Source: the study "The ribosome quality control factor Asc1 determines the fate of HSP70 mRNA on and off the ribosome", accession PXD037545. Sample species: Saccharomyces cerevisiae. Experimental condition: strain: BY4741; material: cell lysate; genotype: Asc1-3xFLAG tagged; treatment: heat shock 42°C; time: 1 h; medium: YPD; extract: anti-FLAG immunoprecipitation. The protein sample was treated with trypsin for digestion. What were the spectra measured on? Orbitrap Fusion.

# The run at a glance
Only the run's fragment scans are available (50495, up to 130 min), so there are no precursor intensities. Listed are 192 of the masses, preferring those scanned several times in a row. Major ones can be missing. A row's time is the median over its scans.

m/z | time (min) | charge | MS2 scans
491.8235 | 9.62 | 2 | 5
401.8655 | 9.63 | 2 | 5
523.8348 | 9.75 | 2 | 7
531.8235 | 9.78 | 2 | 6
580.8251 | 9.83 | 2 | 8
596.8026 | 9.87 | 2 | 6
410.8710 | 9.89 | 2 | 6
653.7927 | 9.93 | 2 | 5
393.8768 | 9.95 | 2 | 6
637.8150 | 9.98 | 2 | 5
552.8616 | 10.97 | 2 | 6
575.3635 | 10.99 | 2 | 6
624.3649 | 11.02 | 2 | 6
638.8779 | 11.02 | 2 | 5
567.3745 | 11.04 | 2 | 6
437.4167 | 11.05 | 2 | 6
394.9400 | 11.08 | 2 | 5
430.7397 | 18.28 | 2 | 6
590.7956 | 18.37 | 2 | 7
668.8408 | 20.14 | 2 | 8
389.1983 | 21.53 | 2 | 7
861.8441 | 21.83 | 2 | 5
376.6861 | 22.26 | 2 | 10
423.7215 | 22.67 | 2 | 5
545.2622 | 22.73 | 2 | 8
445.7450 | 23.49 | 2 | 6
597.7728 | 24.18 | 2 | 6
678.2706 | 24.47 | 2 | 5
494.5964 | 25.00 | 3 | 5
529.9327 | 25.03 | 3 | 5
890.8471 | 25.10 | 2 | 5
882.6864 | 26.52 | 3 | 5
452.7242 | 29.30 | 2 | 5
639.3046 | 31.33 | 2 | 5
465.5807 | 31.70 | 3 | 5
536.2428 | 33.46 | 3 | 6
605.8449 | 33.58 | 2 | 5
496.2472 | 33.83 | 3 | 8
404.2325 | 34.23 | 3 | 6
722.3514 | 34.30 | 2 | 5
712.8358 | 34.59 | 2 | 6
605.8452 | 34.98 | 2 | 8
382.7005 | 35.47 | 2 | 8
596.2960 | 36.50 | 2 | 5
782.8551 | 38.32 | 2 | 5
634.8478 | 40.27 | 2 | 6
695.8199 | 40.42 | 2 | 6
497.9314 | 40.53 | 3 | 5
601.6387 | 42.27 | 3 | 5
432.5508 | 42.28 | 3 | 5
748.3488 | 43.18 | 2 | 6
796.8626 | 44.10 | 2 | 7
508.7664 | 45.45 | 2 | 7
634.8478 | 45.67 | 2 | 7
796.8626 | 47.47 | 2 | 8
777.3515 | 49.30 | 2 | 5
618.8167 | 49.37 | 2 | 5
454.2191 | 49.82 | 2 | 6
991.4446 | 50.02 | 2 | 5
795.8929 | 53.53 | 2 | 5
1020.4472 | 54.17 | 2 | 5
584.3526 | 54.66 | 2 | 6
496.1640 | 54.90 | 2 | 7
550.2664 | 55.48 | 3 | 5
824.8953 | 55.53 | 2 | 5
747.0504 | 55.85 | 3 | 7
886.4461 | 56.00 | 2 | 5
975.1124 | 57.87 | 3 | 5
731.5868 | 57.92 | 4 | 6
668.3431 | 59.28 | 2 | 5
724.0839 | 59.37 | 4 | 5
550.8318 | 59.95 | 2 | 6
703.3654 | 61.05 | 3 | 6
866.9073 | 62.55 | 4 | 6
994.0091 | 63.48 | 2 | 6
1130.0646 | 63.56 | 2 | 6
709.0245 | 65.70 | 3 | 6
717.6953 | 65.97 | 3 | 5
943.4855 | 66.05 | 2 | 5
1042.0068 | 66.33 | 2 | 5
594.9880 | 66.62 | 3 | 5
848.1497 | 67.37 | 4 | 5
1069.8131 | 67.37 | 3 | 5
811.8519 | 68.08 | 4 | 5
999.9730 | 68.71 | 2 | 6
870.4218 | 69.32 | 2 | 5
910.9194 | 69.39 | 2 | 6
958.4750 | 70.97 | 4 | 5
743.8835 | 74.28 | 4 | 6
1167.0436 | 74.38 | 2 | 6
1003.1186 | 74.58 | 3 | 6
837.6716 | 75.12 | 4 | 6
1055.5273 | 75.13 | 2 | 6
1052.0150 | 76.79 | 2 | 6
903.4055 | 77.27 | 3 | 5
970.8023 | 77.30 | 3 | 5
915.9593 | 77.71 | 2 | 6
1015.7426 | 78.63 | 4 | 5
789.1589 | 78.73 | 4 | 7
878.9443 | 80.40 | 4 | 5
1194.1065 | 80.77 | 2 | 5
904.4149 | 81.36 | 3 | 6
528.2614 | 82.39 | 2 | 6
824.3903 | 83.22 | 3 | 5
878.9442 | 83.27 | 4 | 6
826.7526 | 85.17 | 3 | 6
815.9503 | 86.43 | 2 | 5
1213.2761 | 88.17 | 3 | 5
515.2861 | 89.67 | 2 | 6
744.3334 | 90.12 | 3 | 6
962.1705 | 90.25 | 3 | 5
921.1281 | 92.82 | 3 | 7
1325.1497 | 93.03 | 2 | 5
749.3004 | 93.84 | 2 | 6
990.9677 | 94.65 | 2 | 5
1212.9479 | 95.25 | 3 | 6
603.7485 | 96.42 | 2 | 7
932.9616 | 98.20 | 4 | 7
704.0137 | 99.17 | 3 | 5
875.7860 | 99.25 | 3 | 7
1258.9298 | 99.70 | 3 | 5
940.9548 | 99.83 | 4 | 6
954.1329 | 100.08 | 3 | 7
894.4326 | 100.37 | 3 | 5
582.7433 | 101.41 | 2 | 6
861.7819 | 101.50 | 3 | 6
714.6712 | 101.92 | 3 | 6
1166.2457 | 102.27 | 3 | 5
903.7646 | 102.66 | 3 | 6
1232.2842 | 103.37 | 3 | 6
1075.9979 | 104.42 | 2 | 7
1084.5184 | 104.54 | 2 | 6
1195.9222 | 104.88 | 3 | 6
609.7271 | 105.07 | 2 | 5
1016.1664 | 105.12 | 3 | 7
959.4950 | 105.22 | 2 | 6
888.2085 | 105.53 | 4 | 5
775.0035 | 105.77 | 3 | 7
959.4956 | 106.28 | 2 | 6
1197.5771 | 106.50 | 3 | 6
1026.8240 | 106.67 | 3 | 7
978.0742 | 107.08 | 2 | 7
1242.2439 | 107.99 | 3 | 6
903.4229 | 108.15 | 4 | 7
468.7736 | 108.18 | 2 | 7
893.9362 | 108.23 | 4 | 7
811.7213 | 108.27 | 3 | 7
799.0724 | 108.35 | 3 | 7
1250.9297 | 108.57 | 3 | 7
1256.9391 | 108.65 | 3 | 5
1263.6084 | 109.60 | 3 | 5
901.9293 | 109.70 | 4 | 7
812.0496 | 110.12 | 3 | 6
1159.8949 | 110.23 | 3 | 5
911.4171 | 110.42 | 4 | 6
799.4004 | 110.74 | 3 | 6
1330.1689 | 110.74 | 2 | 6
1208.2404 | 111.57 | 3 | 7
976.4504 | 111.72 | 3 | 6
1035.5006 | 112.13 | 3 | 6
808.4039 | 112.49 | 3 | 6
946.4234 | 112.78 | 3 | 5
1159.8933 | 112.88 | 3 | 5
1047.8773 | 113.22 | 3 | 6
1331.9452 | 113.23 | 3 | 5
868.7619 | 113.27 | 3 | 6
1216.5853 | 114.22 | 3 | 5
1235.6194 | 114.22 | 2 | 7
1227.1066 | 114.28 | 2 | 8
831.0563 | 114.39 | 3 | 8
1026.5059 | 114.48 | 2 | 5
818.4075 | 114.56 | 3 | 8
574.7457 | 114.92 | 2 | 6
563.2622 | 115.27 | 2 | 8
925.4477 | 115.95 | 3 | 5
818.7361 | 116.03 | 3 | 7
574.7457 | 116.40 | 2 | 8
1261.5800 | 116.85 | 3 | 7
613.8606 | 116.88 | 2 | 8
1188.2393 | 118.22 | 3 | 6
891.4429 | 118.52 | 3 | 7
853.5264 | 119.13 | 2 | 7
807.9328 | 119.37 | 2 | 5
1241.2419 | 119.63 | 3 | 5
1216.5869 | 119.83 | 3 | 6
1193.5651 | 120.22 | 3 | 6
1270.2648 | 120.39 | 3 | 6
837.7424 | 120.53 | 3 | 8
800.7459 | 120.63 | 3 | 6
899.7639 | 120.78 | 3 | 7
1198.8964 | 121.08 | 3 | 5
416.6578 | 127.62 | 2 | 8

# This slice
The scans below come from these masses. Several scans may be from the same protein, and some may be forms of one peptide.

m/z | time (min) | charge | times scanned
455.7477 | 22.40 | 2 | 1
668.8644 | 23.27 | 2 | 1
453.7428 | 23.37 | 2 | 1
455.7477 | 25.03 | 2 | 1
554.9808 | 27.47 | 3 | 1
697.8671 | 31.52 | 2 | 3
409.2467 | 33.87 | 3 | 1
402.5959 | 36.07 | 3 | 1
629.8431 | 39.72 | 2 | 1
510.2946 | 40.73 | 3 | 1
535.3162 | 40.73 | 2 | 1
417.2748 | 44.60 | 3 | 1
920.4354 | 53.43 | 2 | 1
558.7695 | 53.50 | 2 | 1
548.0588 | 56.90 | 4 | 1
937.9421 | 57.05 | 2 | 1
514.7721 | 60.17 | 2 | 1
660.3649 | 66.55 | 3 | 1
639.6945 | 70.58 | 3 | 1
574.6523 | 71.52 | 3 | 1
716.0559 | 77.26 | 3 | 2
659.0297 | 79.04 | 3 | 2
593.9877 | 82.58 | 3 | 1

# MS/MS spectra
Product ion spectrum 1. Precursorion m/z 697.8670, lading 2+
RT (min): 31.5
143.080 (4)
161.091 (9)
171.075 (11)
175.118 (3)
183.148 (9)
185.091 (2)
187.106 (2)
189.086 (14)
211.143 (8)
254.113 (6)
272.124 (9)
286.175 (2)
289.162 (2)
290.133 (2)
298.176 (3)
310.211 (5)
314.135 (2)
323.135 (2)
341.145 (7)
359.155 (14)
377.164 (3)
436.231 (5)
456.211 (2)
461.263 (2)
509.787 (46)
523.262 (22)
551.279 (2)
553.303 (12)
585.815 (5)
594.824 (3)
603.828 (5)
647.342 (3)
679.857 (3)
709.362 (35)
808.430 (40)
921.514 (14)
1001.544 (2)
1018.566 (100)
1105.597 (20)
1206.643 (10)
Possible identities:
1) TSTSPIVK[+58.0055]SFNR (confidence 75%)
Fragment matches:
| m/z | ion |
|---|---|
| 161.09 | a2 |
| 171.08 | b2-H2O |
| 175.12 | y1 |
| 183.15 | int. PI-CO |
| 185.09 | int. SP |
| 189.09 | b2 |
| 211.14 | int. PI |
| 272.12 | b3-H2O |
| 286.18 | int. VK[+58.0055] |
| 289.16 | y2 |
| 290.13 | b3 |
| 298.18 | int. SPI |
| 310.21 | int. PIV |
| 359.16 | b4-H2O |
| 377.16 | b4 |
| 436.23 | y3 |
| 456.21 | b5-H2O |
| 461.26 | y7^2+ |
| 509.79 | y8^2+ |
| 523.26 | y4 |
| 553.30 | y9^2+ |
| 594.82 | y10-H2O^2+ |
| 603.83 | y10^2+ |
| 647.34 | y11^2+ |
| 709.36 | y5 |
| 808.43 | y6 |
| 921.51 | y7 |
| 1001.54 | y8-NH3 |
| 1018.57 | y8 |
| 1105.60 | y9 |
| 1206.64 | y10 |

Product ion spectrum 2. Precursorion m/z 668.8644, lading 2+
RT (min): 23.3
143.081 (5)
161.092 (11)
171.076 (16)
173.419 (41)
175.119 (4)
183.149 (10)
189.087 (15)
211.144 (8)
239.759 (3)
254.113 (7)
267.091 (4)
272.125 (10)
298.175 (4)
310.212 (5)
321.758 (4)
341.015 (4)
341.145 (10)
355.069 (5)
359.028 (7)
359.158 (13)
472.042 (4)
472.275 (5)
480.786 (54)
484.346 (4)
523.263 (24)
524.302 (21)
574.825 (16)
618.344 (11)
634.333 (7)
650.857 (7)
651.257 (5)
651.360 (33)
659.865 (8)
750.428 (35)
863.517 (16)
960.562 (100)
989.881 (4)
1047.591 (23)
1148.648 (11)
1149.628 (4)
Possible identities:
1) TSTSPIVKSFNR (confidence 99%)
Fragment matches:
| m/z | ion |
|---|---|
| 161.09 | a2 |
| 171.08 | b2-H2O |
| 175.12 | y1 |
| 183.15 | int. PI-CO |
| 189.09 | b2 |
| 211.14 | int. PI |
| 272.13 | b3-H2O |
| 298.18 | int. SPI |
| 310.21 | int. PIV |
| 359.16 | b4-H2O |
| 472.28 | y8-NH3^2+ |
| 480.79 | y8^2+ |
| 523.26 | y4 |
| 524.30 | y9^2+ |
| 574.83 | y10^2+ |
| 618.34 | y11^2+ |
| 634.33 | y5-NH3 |
| 651.36 | y5 |
| 659.87 | precursor-H2O^2+ |
| 750.43 | y6 |
| 863.52 | y7 |
| 960.56 | y8 |
| 1047.59 | y9 |
| 1148.65 | y10 |

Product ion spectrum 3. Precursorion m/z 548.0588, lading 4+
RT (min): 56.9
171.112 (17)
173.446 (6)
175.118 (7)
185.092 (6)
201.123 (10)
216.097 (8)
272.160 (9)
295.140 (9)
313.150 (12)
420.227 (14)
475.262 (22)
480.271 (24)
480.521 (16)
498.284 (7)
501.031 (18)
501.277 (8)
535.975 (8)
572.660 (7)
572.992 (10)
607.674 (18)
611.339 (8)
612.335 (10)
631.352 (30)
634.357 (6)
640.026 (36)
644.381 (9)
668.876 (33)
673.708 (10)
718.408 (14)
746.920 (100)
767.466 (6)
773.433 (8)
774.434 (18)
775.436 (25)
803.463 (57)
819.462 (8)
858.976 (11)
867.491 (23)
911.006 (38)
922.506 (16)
Possible identities:
1) GLTPSQIGVLLRDAHGVTQAR (confidence 99%)
Protein: Small ribosomal subunit protein uS15 (RPS13, P05756)
Fragment matches:
| m/z | ion |
|---|---|
| 171.11 | b2 |
| 175.12 | y1 |
| 185.09 | int. PS |
| 201.12 | int. VT |
| 216.10 | int. SQ |
| 272.16 | b3 |
| 295.14 | int. PSQ-H2O |
| 313.15 | int. PSQ |
| 420.23 | y8^2+ |
| 475.26 | y4 |
| 480.27 | y18^4+ |
| 480.52 | y18^4+ M+1 |
| 498.28 | y14^3+ |
| 535.98 | y15^3+ |
| 607.67 | y17^3+ |
| 612.34 | y11^2+ |
| 631.35 | y6 |
| 640.03 | y18^3+ |
| 668.88 | y12^2+ |
| 673.71 | y19^3+ |
| 718.41 | y13^2+ |
| 746.92 | y14^2+ |
| 803.46 | y15^2+ |
| 858.98 | y16-NH3^2+ |
| 867.49 | y16^2+ |
| 911.01 | y17^2+ |

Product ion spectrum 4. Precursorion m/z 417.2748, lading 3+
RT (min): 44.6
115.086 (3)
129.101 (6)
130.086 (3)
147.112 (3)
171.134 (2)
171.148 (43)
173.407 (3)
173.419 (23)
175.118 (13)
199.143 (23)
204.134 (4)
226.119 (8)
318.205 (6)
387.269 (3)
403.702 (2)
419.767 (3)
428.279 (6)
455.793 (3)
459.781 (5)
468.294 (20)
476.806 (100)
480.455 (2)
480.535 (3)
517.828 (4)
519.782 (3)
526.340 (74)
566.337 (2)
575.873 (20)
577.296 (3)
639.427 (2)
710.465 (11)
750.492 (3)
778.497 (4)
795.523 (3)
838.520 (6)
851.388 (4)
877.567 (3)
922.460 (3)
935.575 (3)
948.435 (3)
Possible identities:
1) VVVPQALRVLR (confidence 99%)
Protein: Large ribosomal subunit protein uL13A (RPL16A, P26784) (or a close relative)
Fragment matches:
| m/z | ion |
|---|---|
| 171.15 | a2 |
| 175.12 | y1 |
| 199.14 | b2 |
| 226.12 | int. PQ |
| 318.21 | y8^3+ |
| 387.27 | y3 |
| 419.77 | y7-NH3^2+ |
| 428.28 | y7^2+ |
| 468.29 | y8-NH3^2+ |
| 476.81 | y8^2+ |
| 517.83 | y9-NH3^2+ |
| 526.34 | y9^2+ |
| 566.34 | int. PQALR |
| 575.87 | y10^2+ |
| 639.43 | y5-NH3 |
| 710.47 | y6-NH3 |
| 838.52 | y7-NH3 |
| 935.58 | y8-NH3 |

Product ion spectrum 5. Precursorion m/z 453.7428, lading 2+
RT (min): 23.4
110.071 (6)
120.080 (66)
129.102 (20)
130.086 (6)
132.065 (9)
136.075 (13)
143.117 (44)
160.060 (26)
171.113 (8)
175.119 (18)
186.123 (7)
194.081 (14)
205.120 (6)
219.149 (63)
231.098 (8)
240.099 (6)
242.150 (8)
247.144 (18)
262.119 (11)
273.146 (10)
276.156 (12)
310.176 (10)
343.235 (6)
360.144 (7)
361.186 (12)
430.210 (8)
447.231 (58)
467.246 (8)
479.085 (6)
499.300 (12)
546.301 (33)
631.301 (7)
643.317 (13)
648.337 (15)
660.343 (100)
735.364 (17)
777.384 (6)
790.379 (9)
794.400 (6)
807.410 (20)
Possible identities:
1) VFNVGNTR (confidence 98%)
Protein: 6-phosphofructo-2-kinase 1 (PFK26, P40433)
Fragment matches:
| m/z | ion |
|---|---|
| 120.08 | imm(F) |
| 175.12 | y1 |
| 219.15 | a2 |
| 247.14 | b2 |
| 262.12 | int. FN |
| 361.19 | b3 |
| 447.23 | y4 |
| 546.30 | y5 |
| 643.32 | y6-NH3 |
| 660.34 | y6 |
| 790.38 | y7-NH3 |
| 807.41 | y7 |

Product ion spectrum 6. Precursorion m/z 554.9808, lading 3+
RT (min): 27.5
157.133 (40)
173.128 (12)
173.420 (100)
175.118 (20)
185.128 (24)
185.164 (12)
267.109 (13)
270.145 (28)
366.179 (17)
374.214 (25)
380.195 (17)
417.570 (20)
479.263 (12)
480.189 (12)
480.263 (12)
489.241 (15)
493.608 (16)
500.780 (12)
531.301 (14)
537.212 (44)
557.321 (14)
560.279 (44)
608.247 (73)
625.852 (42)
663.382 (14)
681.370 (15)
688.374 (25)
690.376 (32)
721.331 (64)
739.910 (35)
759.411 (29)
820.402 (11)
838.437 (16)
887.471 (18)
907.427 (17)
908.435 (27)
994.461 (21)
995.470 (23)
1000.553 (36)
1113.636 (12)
Possible identities:
1) ALVEHIIQAKADAQR (confidence 99%)
Protein: Large ribosomal subunit protein eL19A (RPL19A, P0CX82)
Fragment matches:
| m/z | ion |
|---|---|
| 157.13 | a2 |
| 175.12 | y1 |
| 185.13 | b2 |
| 267.11 | int. EH |
| 366.18 | int. VEH |
| 374.21 | y3 |
| 380.20 | int. EHI |
| 479.26 | int. LVEH |
| 489.24 | y4 |
| 493.61 | y13^3+ |
| 500.78 | y9^2+ |
| 531.30 | y14^3+ |
| 557.32 | y10^2+ |
| 560.28 | y5 |
| 625.85 | y11^2+ |
| 663.38 | b6 |
| 681.37 | y12-H2O^2+ |
| 688.37 | y6 |
| 690.38 | y12^2+ |
| 739.91 | y13^2+ |
| 759.41 | y7 |
| 887.47 | y8 |
| 1000.55 | y9 |
| 1113.64 | y10 |

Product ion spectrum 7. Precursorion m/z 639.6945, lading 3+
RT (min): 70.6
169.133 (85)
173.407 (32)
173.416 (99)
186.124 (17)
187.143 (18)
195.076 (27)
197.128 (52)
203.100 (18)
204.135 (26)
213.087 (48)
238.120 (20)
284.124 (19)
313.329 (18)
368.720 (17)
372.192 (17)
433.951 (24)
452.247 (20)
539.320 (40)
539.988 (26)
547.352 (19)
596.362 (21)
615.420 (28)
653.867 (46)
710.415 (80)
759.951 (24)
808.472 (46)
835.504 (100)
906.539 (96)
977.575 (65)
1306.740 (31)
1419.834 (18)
Possible identities:
1) ETAPVIDTLAAGYGKILGK (confidence 99%)
Protein: Large ribosomal subunit protein uL15 (RPL28, P02406)
Fragment matches:
| m/z | ion |
|---|---|
| 169.13 | int. PV-CO |
| 186.12 | y2-H2O |
| 197.13 | int. PV |
| 203.10 | a2 |
| 204.14 | y2 |
| 213.09 | b2-H2O |
| 284.12 | b3-H2O |
| 539.32 | y16^3+ |
| 596.36 | y12^2+ |
| 615.42 | y6 |
| 653.87 | y13^2+ |
| 710.42 | y14^2+ |
| 759.95 | y15^2+ |
| 808.47 | y16^2+ |
| 835.50 | y8 |
| 906.54 | y9 |
| 977.58 | y10 |
| 1306.74 | y13 |
| 1419.83 | y14 |

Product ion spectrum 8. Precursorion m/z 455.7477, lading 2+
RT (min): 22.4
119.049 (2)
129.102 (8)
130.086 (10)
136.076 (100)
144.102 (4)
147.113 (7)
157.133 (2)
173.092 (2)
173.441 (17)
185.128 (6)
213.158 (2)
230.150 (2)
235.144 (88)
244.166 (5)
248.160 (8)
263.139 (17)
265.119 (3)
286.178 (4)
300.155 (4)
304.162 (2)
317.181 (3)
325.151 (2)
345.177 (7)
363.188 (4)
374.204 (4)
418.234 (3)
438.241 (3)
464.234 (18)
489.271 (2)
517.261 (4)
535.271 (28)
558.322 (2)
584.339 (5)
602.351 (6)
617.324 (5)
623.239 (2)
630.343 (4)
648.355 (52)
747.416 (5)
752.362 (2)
Possible identities:
1) YVIATS[+27.9949]TK (confidence 85%)
Protein: Large ribosomal subunit protein eL6A (RPL6A, Q02326) (or a close relative)
Fragment matches:
| m/z | ion |
|---|---|
| 129.10 | y1-H2O |
| 130.09 | y1-NH3 |
| 136.08 | imm(Y) |
| 147.11 | y1 |
| 157.13 | int. IA-CO |
| 173.09 | int. AT |
| 185.13 | int. IA |
| 213.16 | int. VI |
| 230.15 | y2-H2O |
| 235.14 | a2 |
| 248.16 | y2 |
| 263.14 | b2 |
| 286.18 | int. IAT |
| 345.18 | y3-H2O |
| 363.19 | y3 |
| 464.23 | y4 |
| 517.26 | y5-H2O |
| 535.27 | y5 |
| 630.34 | y6-H2O |
| 648.36 | y6 |

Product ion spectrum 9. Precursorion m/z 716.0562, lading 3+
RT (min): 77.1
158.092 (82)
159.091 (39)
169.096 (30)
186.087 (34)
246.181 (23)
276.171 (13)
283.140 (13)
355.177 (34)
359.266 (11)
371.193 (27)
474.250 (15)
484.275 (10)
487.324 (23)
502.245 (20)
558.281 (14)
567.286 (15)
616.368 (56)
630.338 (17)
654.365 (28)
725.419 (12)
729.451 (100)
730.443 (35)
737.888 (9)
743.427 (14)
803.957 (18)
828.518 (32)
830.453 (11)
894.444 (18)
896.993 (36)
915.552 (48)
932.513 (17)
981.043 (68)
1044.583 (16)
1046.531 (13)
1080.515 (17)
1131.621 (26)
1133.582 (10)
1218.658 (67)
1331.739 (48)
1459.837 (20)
Possible identities:
1) NAPAWFKLSSESVIEQIVK (confidence 99%)
Protein: Small ribosomal subunit protein uS15 (RPS13, P05756)
Fragment matches:
| m/z | ion |
|---|---|
| 158.09 | a2 |
| 159.09 | imm(W) |
| 169.10 | int. AP |
| 186.09 | b2 |
| 246.18 | y2 |
| 276.17 | int. FK |
| 283.14 | b3 |
| 355.18 | int. PAW |
| 359.27 | y3 |
| 371.19 | int. IEQ |
| 484.28 | int. IEQI |
| 487.32 | y4 |
| 502.25 | int. PAWF |
| 616.37 | y5 |
| 630.34 | int. PAWFK |
| 654.37 | y17^3+ |
| 729.45 | y6 |
| 743.43 | int. PAWFKL |
| 803.96 | y14^2+ |
| 828.52 | y7 |
| 894.44 | b16^2+ |
| 896.99 | y15^2+ |
| 915.55 | y8 |
| 932.51 | y16^2+ |
| 981.04 | y17^2+ |
| 1131.62 | y10 |
| 1218.66 | y11 |
| 1331.74 | y12 |
| 1459.84 | y13 |

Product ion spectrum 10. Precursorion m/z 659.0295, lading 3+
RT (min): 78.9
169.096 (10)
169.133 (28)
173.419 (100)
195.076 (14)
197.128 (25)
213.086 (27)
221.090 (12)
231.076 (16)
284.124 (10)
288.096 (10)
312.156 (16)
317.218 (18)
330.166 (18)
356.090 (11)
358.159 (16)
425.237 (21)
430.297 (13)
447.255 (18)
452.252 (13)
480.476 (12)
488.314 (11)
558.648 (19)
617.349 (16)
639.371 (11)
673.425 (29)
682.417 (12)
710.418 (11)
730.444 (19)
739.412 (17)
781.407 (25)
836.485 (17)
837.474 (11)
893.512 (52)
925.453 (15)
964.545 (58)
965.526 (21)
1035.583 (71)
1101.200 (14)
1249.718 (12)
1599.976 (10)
Against scan 7, the neutral mass is about 58.01 Da heavier. Shifted by that mass, divided by the ion's charge: scan 7's y6 to 673.43, y8 to 893.51, y9 to 964.55, y10 to 1035.58, y14^2+ to 739.41.
Possible identities:
1) ETAPVIDTLAAGYGK[+58.0055]ILGK (confidence 70%)
Protein: Large ribosomal subunit protein uL15 (RPL28, P02406), if the peptide is right
Fragment matches:
| m/z | ion |
|---|---|
| 169.10 | int. AP |
| 169.13 | int. PV-CO |
| 197.13 | int. PV |
| 213.09 | b2-H2O |
| 221.09 | int. GY |
| 284.12 | b3-H2O |
| 312.16 | int. IDT-H2O |
| 317.22 | y3 |
| 330.17 | int. IDT |
| 425.24 | int. PVID |
| 430.30 | y4 |
| 447.26 | y8^2+ |
| 639.37 | int. PVIDTL |
| 673.43 | y6 |
| 739.41 | y14^2+ |
| 836.49 | y7 |
| 837.47 | y16^2+ |
| 893.51 | y8 |
| 964.55 | y9 |
| 1035.58 | y10 |
| 1249.72 | y12 |

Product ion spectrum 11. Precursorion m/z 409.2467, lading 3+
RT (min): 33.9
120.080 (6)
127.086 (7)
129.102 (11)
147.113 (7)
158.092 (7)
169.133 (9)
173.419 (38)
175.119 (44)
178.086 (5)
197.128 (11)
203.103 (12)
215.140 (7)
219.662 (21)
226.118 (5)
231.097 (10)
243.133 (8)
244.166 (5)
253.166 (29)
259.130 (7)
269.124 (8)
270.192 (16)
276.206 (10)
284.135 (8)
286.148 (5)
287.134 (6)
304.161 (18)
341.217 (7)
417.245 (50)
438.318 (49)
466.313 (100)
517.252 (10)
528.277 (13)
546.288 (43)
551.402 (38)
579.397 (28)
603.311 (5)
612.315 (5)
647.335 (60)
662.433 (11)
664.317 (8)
Possible identities:
1) LRPVITELER (confidence 99%)
Protein: 6-phosphofructo-2-kinase 1 (PFK26, P40433)
Fragment matches:
| m/z | ion |
|---|---|
| 127.09 | b2-NH3^2+ |
| 158.09 | y1-NH3 |
| 169.13 | int. PV-CO |
| 175.12 | y1 |
| 197.13 | int. PV |
| 203.10 | int. TE-CO |
| 215.14 | int. IT |
| 231.10 | int. TE |
| 243.13 | int. EL |
| 253.17 | b2-NH3 |
| 270.19 | b2 |
| 286.15 | y2-H2O |
| 287.13 | y2-NH3 |
| 304.16 | y2 |
| 417.25 | y3 |
| 438.32 | a4 |
| 466.31 | b4 |
| 528.28 | y4-H2O |
| 546.29 | y4 |
| 551.40 | a5 |
| 579.40 | b5 |
| 647.34 | y5 |
| 662.43 | b6-H2O |

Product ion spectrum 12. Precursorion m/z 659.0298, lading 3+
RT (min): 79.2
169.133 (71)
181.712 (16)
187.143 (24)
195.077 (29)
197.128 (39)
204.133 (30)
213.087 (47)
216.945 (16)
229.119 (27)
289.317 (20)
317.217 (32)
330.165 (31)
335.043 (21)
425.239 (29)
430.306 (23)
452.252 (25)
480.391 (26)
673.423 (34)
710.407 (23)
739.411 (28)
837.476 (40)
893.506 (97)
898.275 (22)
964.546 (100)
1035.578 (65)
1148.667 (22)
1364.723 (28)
Relative to scan 7, this peptide measures about 58.01 Da heavier. The peaks in common include scan 7's y2. Shifted by that mass: that scan's y6 to 673.42, y8 to 893.51, y9 to 964.55, y10 to 1035.58, y13 to 1364.72.
Possible identities:
1) ETAPVIDTLAAGYGK[+58.0055]ILGK (confidence 75%)
Protein: Large ribosomal subunit protein uL15 (RPL28, P02406), if the peptide is right
Fragment matches:
| m/z | ion |
|---|---|
| 169.13 | int. PV-CO |
| 197.13 | int. PV |
| 204.13 | y2 |
| 213.09 | b2-H2O |
| 229.12 | int. ID |
| 317.22 | y3 |
| 330.17 | int. IDT |
| 425.24 | int. PVID |
| 430.31 | y4 |
| 673.42 | y6 |
| 739.41 | y14^2+ |
| 837.48 | y16^2+ |
| 893.51 | y8 |
| 964.55 | y9 |
| 1035.58 | y10 |
| 1148.67 | y11 |
| 1364.72 | y13 |

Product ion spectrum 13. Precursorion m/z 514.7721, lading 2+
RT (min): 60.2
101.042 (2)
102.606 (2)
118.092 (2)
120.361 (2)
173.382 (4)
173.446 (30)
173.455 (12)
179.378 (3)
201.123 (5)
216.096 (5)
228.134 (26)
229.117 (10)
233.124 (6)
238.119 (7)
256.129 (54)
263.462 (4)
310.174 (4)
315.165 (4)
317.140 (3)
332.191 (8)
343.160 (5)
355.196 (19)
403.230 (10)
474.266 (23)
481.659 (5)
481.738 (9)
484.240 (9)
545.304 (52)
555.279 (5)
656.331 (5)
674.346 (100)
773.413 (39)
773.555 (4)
Possible identities: no confident match

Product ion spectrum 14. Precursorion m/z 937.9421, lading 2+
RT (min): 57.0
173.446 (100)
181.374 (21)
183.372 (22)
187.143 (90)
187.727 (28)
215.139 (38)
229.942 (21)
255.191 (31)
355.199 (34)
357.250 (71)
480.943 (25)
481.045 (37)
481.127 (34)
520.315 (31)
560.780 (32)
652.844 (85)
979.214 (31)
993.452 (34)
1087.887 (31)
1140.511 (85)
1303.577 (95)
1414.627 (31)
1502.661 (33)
Possible identities:
1) TIGTAQYFNEDDYPIK (confidence 90%)
Protein: 6-phosphofructo-2-kinase 1 (PFK26, P40433)
Fragment matches:
| m/z | ion |
|---|---|
| 187.14 | a2 |
| 215.14 | b2 |
| 355.20 | b4-H2O |
| 357.25 | y3 |
| 520.32 | y4 |
| 993.45 | y8 |
| 1140.51 | y9 |
| 1303.58 | y10 |
| 1414.63 | y11-NH3 |
| 1502.66 | y12 |

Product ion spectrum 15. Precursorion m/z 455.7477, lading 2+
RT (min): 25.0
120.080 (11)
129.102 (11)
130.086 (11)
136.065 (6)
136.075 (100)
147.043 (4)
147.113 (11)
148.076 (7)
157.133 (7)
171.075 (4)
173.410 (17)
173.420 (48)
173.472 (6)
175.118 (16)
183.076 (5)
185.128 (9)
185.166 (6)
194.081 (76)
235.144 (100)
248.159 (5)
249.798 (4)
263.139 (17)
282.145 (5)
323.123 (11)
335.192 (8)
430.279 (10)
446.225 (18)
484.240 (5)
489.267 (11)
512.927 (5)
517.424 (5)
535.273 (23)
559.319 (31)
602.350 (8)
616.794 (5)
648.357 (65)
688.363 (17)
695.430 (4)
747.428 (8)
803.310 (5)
The same precursor as scan 8, but 3 min later. A modification may sit on another residue here, which would move the fragments between the two sites. Shared peaks include scan 8's b2, y1, y2, y5 and y6.
Possible identities:
1) YVIAT[+27.9949]STK (confidence 80%)
2) YVIATS[+27.9949]TK (confidence 5%)
Positional isomers that this scan does not fully resolve.
Protein: Large ribosomal subunit protein eL6A (RPL6A, Q02326) (or a close relative)
Fragment matches (top candidate):
| m/z | ion |
|---|---|
| 129.10 | y1-H2O |
| 130.09 | y1-NH3 |
| 136.08 | imm(Y) |
| 147.11 | y1 |
| 157.13 | int. IA-CO |
| 185.13 | int. IA |
| 235.14 | a2 |
| 248.16 | y2 |
| 263.14 | b2 |
| 335.19 | y3 |
| 446.23 | y4-H2O |
| 535.27 | y5 |
| 648.36 | y6 |
| 747.43 | y7 |

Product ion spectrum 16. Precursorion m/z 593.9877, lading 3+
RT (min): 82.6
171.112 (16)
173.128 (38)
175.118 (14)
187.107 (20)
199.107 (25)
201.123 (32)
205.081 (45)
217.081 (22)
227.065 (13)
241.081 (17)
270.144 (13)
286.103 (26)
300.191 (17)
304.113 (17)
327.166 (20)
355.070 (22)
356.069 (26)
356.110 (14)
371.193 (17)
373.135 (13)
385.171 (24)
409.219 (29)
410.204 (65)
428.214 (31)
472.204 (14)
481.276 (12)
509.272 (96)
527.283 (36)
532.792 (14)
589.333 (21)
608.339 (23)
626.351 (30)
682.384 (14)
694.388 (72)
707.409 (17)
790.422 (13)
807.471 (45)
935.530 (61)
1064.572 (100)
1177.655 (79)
Possible identities:
1) LSSESVIEQIVK[+58.0055]YAR (confidence 75%)
Protein: Small ribosomal subunit protein uS15 (RPS13, P05756), if the peptide is right
Fragment matches:
| m/z | ion |
|---|---|
| 173.13 | a2 |
| 175.12 | y1 |
| 187.11 | int. SV |
| 201.12 | b2 |
| 217.08 | int. SE |
| 270.14 | b3-H2O |
| 286.10 | int. SSE-H2O |
| 300.19 | int. SVI |
| 304.11 | int. SSE |
| 371.19 | int. IEQ |
| 409.22 | y3 |
| 527.28 | y13^3+ |
| 532.79 | y8^2+ |
| 589.33 | y9^2+ |
| 682.38 | y11^2+ |
| 694.39 | y5 |
| 790.42 | y13^2+ |
| 807.47 | y6 |
| 935.53 | y7 |
| 1064.57 | y8 |
| 1177.66 | y9 |

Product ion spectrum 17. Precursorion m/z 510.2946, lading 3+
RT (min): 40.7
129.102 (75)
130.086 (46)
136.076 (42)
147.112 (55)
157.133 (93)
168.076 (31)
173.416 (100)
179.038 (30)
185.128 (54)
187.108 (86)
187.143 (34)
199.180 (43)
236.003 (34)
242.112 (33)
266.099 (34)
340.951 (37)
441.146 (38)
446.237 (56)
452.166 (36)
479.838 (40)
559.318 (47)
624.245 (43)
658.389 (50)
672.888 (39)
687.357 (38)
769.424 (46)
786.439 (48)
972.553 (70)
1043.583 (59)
Possible identities:
1) LASTIAK[+58.0055]QVLNGQK (confidence 75%)
Protein: Large ribosomal subunit protein uL13B (RPL16B, P26785), if the peptide is right
Fragment matches:
| m/z | ion |
|---|---|
| 129.10 | y1-H2O |
| 130.09 | y1-NH3 |
| 147.11 | y1 |
| 157.13 | a2 |
| 185.13 | b2 |
| 446.24 | y4 |
| 559.32 | y5 |
| 658.39 | y6 |
| 672.89 | y12^2+ |
| 769.42 | y7-NH3 |
| 786.44 | y7 |
| 972.55 | y8 |
| 1043.58 | y9 |

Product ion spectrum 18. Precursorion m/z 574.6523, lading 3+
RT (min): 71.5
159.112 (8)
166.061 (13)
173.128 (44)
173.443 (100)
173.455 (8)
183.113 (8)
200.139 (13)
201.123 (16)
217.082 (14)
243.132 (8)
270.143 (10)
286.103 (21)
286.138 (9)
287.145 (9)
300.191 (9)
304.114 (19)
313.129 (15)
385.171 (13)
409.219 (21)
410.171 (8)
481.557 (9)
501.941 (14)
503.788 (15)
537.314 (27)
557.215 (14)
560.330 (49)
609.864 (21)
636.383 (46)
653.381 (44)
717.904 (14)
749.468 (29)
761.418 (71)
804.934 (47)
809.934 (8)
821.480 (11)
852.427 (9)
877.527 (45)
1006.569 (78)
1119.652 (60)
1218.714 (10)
Possible identities:
1) LSSESVIEQIVKYAR (confidence 99%)
Protein: Small ribosomal subunit protein uS15 (RPS13, P05756)
Fragment matches:
| m/z | ion |
|---|---|
| 173.13 | a2 |
| 183.11 | b2-H2O |
| 201.12 | b2 |
| 217.08 | int. SE |
| 243.13 | int. IE |
| 270.14 | b3-H2O |
| 286.10 | int. SSE-H2O |
| 300.19 | int. SVI |
| 304.11 | int. SSE |
| 409.22 | y3 |
| 503.79 | y8^2+ |
| 537.31 | y4 |
| 560.33 | y9^2+ |
| 609.86 | y10^2+ |
| 636.38 | y5 |
| 653.38 | y11^2+ |
| 717.90 | y12^2+ |
| 749.47 | y6 |
| 761.42 | y13^2+ |
| 804.93 | y14^2+ |
| 877.53 | y7 |
| 1006.57 | y8 |
| 1119.65 | y9 |
| 1218.71 | y10 |

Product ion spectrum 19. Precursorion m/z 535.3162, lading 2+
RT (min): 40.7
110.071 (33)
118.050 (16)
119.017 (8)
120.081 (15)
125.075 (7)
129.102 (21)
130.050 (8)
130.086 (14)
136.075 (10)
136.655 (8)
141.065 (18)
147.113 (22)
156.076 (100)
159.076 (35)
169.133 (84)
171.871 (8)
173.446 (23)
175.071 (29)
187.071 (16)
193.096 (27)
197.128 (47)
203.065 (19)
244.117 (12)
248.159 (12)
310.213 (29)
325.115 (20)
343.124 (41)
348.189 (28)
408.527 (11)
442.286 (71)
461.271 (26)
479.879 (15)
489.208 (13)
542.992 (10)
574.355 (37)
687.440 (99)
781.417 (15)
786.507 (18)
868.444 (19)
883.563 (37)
Possible identities:
1) GEPVLLISNK (confidence 99%)
Protein: 5'-3' exoribonuclease 2 (RAT1, Q02792)
Fragment matches:
| m/z | ion |
|---|---|
| 129.10 | y1-H2O |
| 130.09 | y1-NH3 |
| 147.11 | y1 |
| 159.08 | a2 |
| 187.07 | b2 |
| 310.21 | int. PVL |
| 348.19 | y3 |
| 442.29 | y8^2+ |
| 461.27 | y4 |
| 574.36 | y5 |
| 687.44 | y6 |
| 786.51 | y7 |
| 883.56 | y8 |

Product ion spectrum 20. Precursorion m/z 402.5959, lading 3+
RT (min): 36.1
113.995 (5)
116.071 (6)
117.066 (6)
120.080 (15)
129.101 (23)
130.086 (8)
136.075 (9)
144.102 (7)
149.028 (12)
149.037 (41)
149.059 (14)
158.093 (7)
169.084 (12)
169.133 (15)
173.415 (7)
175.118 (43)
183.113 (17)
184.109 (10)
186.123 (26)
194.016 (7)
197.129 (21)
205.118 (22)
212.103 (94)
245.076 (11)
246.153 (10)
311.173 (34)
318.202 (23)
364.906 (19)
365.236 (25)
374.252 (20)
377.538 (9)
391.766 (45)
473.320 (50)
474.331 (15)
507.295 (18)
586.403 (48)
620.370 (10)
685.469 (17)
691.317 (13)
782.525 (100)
Possible identities:
1) IPNVPVIVKAR (confidence 99%)
Protein: Large ribosomal subunit protein uL15 (RPL28, P02406)
Fragment matches:
| m/z | ion |
|---|---|
| 158.09 | y1-NH3 |
| 175.12 | y1 |
| 246.15 | y2 |
| 311.17 | int. PNV |
| 374.25 | y3 |
| 391.77 | y7^2+ |
| 473.32 | y4 |
| 507.30 | int. PNVPV |
| 586.40 | y5 |
| 620.37 | b6 |
| 685.47 | y6 |
| 782.53 | y7 |

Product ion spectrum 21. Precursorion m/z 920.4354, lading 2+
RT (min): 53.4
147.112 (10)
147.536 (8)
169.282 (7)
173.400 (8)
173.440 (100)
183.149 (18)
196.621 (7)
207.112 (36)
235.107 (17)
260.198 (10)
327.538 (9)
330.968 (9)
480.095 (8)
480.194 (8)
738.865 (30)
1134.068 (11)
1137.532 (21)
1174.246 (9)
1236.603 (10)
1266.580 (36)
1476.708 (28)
Possible identities:
1) AYEPIEDDENLQYIK (confidence 90%)
Protein: 6-phosphofructo-2-kinase 1 (PFK26, P40433)
Fragment matches:
| m/z | ion |
|---|---|
| 147.11 | y1 |
| 207.11 | a2 |
| 235.11 | b2 |
| 260.20 | y2 |
| 738.87 | y12^2+ |
| 1137.53 | y9 |
| 1266.58 | y10 |
| 1476.71 | y12 |

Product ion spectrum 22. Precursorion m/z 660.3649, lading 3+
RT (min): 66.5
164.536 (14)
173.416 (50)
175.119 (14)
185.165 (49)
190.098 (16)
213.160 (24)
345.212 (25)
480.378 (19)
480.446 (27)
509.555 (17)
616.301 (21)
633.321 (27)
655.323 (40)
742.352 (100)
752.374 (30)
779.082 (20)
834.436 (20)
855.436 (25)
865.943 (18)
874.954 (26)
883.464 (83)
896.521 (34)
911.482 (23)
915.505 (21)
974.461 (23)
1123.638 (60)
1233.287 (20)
Possible identities:
1) IVVVRAEELNISGEFFR via the M+1 peak (confidence 90%)
Protein: Large ribosomal subunit protein uL13A (RPL16A, P26784)
Fragment matches:
| m/z | ion |
|---|---|
| 175.12 | y1 |
| 185.17 | a2 |
| 213.16 | b2 |
| 655.32 | y5 |
| 742.35 | y6 |
| 855.44 | y7 |
| 874.95 | y15-NH3^2+ |
| 883.46 | y15^2+ |
| 896.52 | b8 |
| 1123.64 | b10 |

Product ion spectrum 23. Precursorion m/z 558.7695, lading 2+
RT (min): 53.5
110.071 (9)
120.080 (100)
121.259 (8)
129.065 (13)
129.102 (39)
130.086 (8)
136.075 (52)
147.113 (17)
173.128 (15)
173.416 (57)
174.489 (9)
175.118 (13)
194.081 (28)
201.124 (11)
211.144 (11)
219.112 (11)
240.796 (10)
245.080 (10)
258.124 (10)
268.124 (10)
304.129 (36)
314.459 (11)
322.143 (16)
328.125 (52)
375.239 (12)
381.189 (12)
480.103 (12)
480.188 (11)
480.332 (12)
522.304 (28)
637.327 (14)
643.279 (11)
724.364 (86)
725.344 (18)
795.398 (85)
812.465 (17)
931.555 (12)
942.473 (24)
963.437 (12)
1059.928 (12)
Possible identities:
1) SSFASDFLSR (confidence 99%)
Protein: 6-phosphofructo-2-kinase 1 (PFK26, P40433)
Fragment matches:
| m/z | ion |
|---|---|
| 120.08 | imm(F) |
| 173.13 | int. LS-CO |
| 175.12 | y1 |
| 201.12 | int. LS |
| 219.11 | int. FA |
| 304.13 | b3-H2O |
| 322.14 | b3 |
| 375.24 | y3 |
| 522.30 | y4 |
| 637.33 | y5 |
| 724.36 | y6 |
| 795.40 | y7 |
| 942.47 | y8 |

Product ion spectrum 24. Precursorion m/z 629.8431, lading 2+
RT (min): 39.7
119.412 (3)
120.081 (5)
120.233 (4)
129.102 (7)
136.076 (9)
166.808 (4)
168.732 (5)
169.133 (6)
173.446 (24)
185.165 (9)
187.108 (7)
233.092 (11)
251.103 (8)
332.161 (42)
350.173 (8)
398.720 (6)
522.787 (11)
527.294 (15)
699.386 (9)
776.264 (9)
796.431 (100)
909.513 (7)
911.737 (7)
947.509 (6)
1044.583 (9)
Possible identities:
1) YSVIPTAPPSAR (confidence 90%)
Protein: 6-phosphofructo-2-kinase 1 (PFK26, P40433)
Fragment matches:
| m/z | ion |
|---|---|
| 136.08 | imm(Y) |
| 187.11 | int. SV |
| 233.09 | b2-H2O |
| 251.10 | b2 |
| 332.16 | b3-H2O |
| 350.17 | b3 |
| 398.72 | y8^2+ |
| 527.29 | y5 |
| 699.39 | y7 |
| 796.43 | y8 |
| 909.51 | y9 |

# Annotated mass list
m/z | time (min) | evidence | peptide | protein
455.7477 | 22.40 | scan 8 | YVIATS[+27.9949]TK | RPL6A (or a close relative)
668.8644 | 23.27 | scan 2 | TSTSPIVKSFNR | -
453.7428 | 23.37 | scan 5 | VFNVGNTR | PFK26
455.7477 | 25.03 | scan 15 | YVIAT[+27.9949]STK (site uncertain) | RPL6A (or a close relative)
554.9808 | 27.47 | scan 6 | ALVEHIIQAKADAQR | RPL19A
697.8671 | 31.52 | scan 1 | TSTSPIVK[+58.0055]SFNR (uncertain) | -
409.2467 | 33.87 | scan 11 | LRPVITELER | PFK26
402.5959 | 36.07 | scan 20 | IPNVPVIVKAR | RPL28
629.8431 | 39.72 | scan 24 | YSVIPTAPPSAR | PFK26
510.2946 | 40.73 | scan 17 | LASTIAK[+58.0055]QVLNGQK (uncertain) | RPL16B, if the peptide is right
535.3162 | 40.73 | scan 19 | GEPVLLISNK | RAT1
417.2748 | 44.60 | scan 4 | VVVPQALRVLR | RPL16A (or a close relative)
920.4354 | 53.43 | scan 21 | AYEPIEDDENLQYIK | PFK26
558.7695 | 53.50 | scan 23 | SSFASDFLSR | PFK26
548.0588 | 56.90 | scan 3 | GLTPSQIGVLLRDAHGVTQAR | RPS13
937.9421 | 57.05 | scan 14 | TIGTAQYFNEDDYPIK | PFK26
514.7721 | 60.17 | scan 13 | unlabelled | -
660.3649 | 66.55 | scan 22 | IVVVRAEELNISGEFFR via the M+1 peak | RPL16A
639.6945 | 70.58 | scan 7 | ETAPVIDTLAAGYGKILGK | RPL28
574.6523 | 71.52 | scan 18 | LSSESVIEQIVKYAR | RPS13
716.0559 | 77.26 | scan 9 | NAPAWFKLSSESVIEQIVK | RPS13
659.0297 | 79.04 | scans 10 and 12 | ETAPVIDTLAAGYGK[+58.0055]ILGK (uncertain) | RPL28, if the peptide is right
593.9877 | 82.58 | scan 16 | LSSESVIEQIVK[+58.0055]YAR (uncertain) | RPS13, if the peptide is right

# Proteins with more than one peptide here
- Scans 3, 9 and 18: 3 peptides of Small ribosomal subunit protein uS15 (RPS13, P05756). These scans cover residues 21-42 and 44-64 of its 151 residues. Scan 16 may belong here too.
- Scans 4 and 22: 2 peptides of Large ribosomal subunit protein uL13A (RPL16A, P26784). These scans cover residues 33-49 and 118-128 of its 199 residues. 1 of the peptides could also come from a close relative.
- Scans 5, 11, 14, 21, 23 and 24: 6 peptides of 6-phosphofructo-2-kinase 1 (PFK26, P40433). These scans cover residues 216-223, 350-364, 475-490, 546-555 and 643-664 of its 827 residues.
- Scans 7 and 20: 2 peptides of Large ribosomal subunit protein uL15 (RPL28, P02406). These scans cover residues 97-115 and 118-128 of its 149 residues. Scans 10 and 12 may belong here too.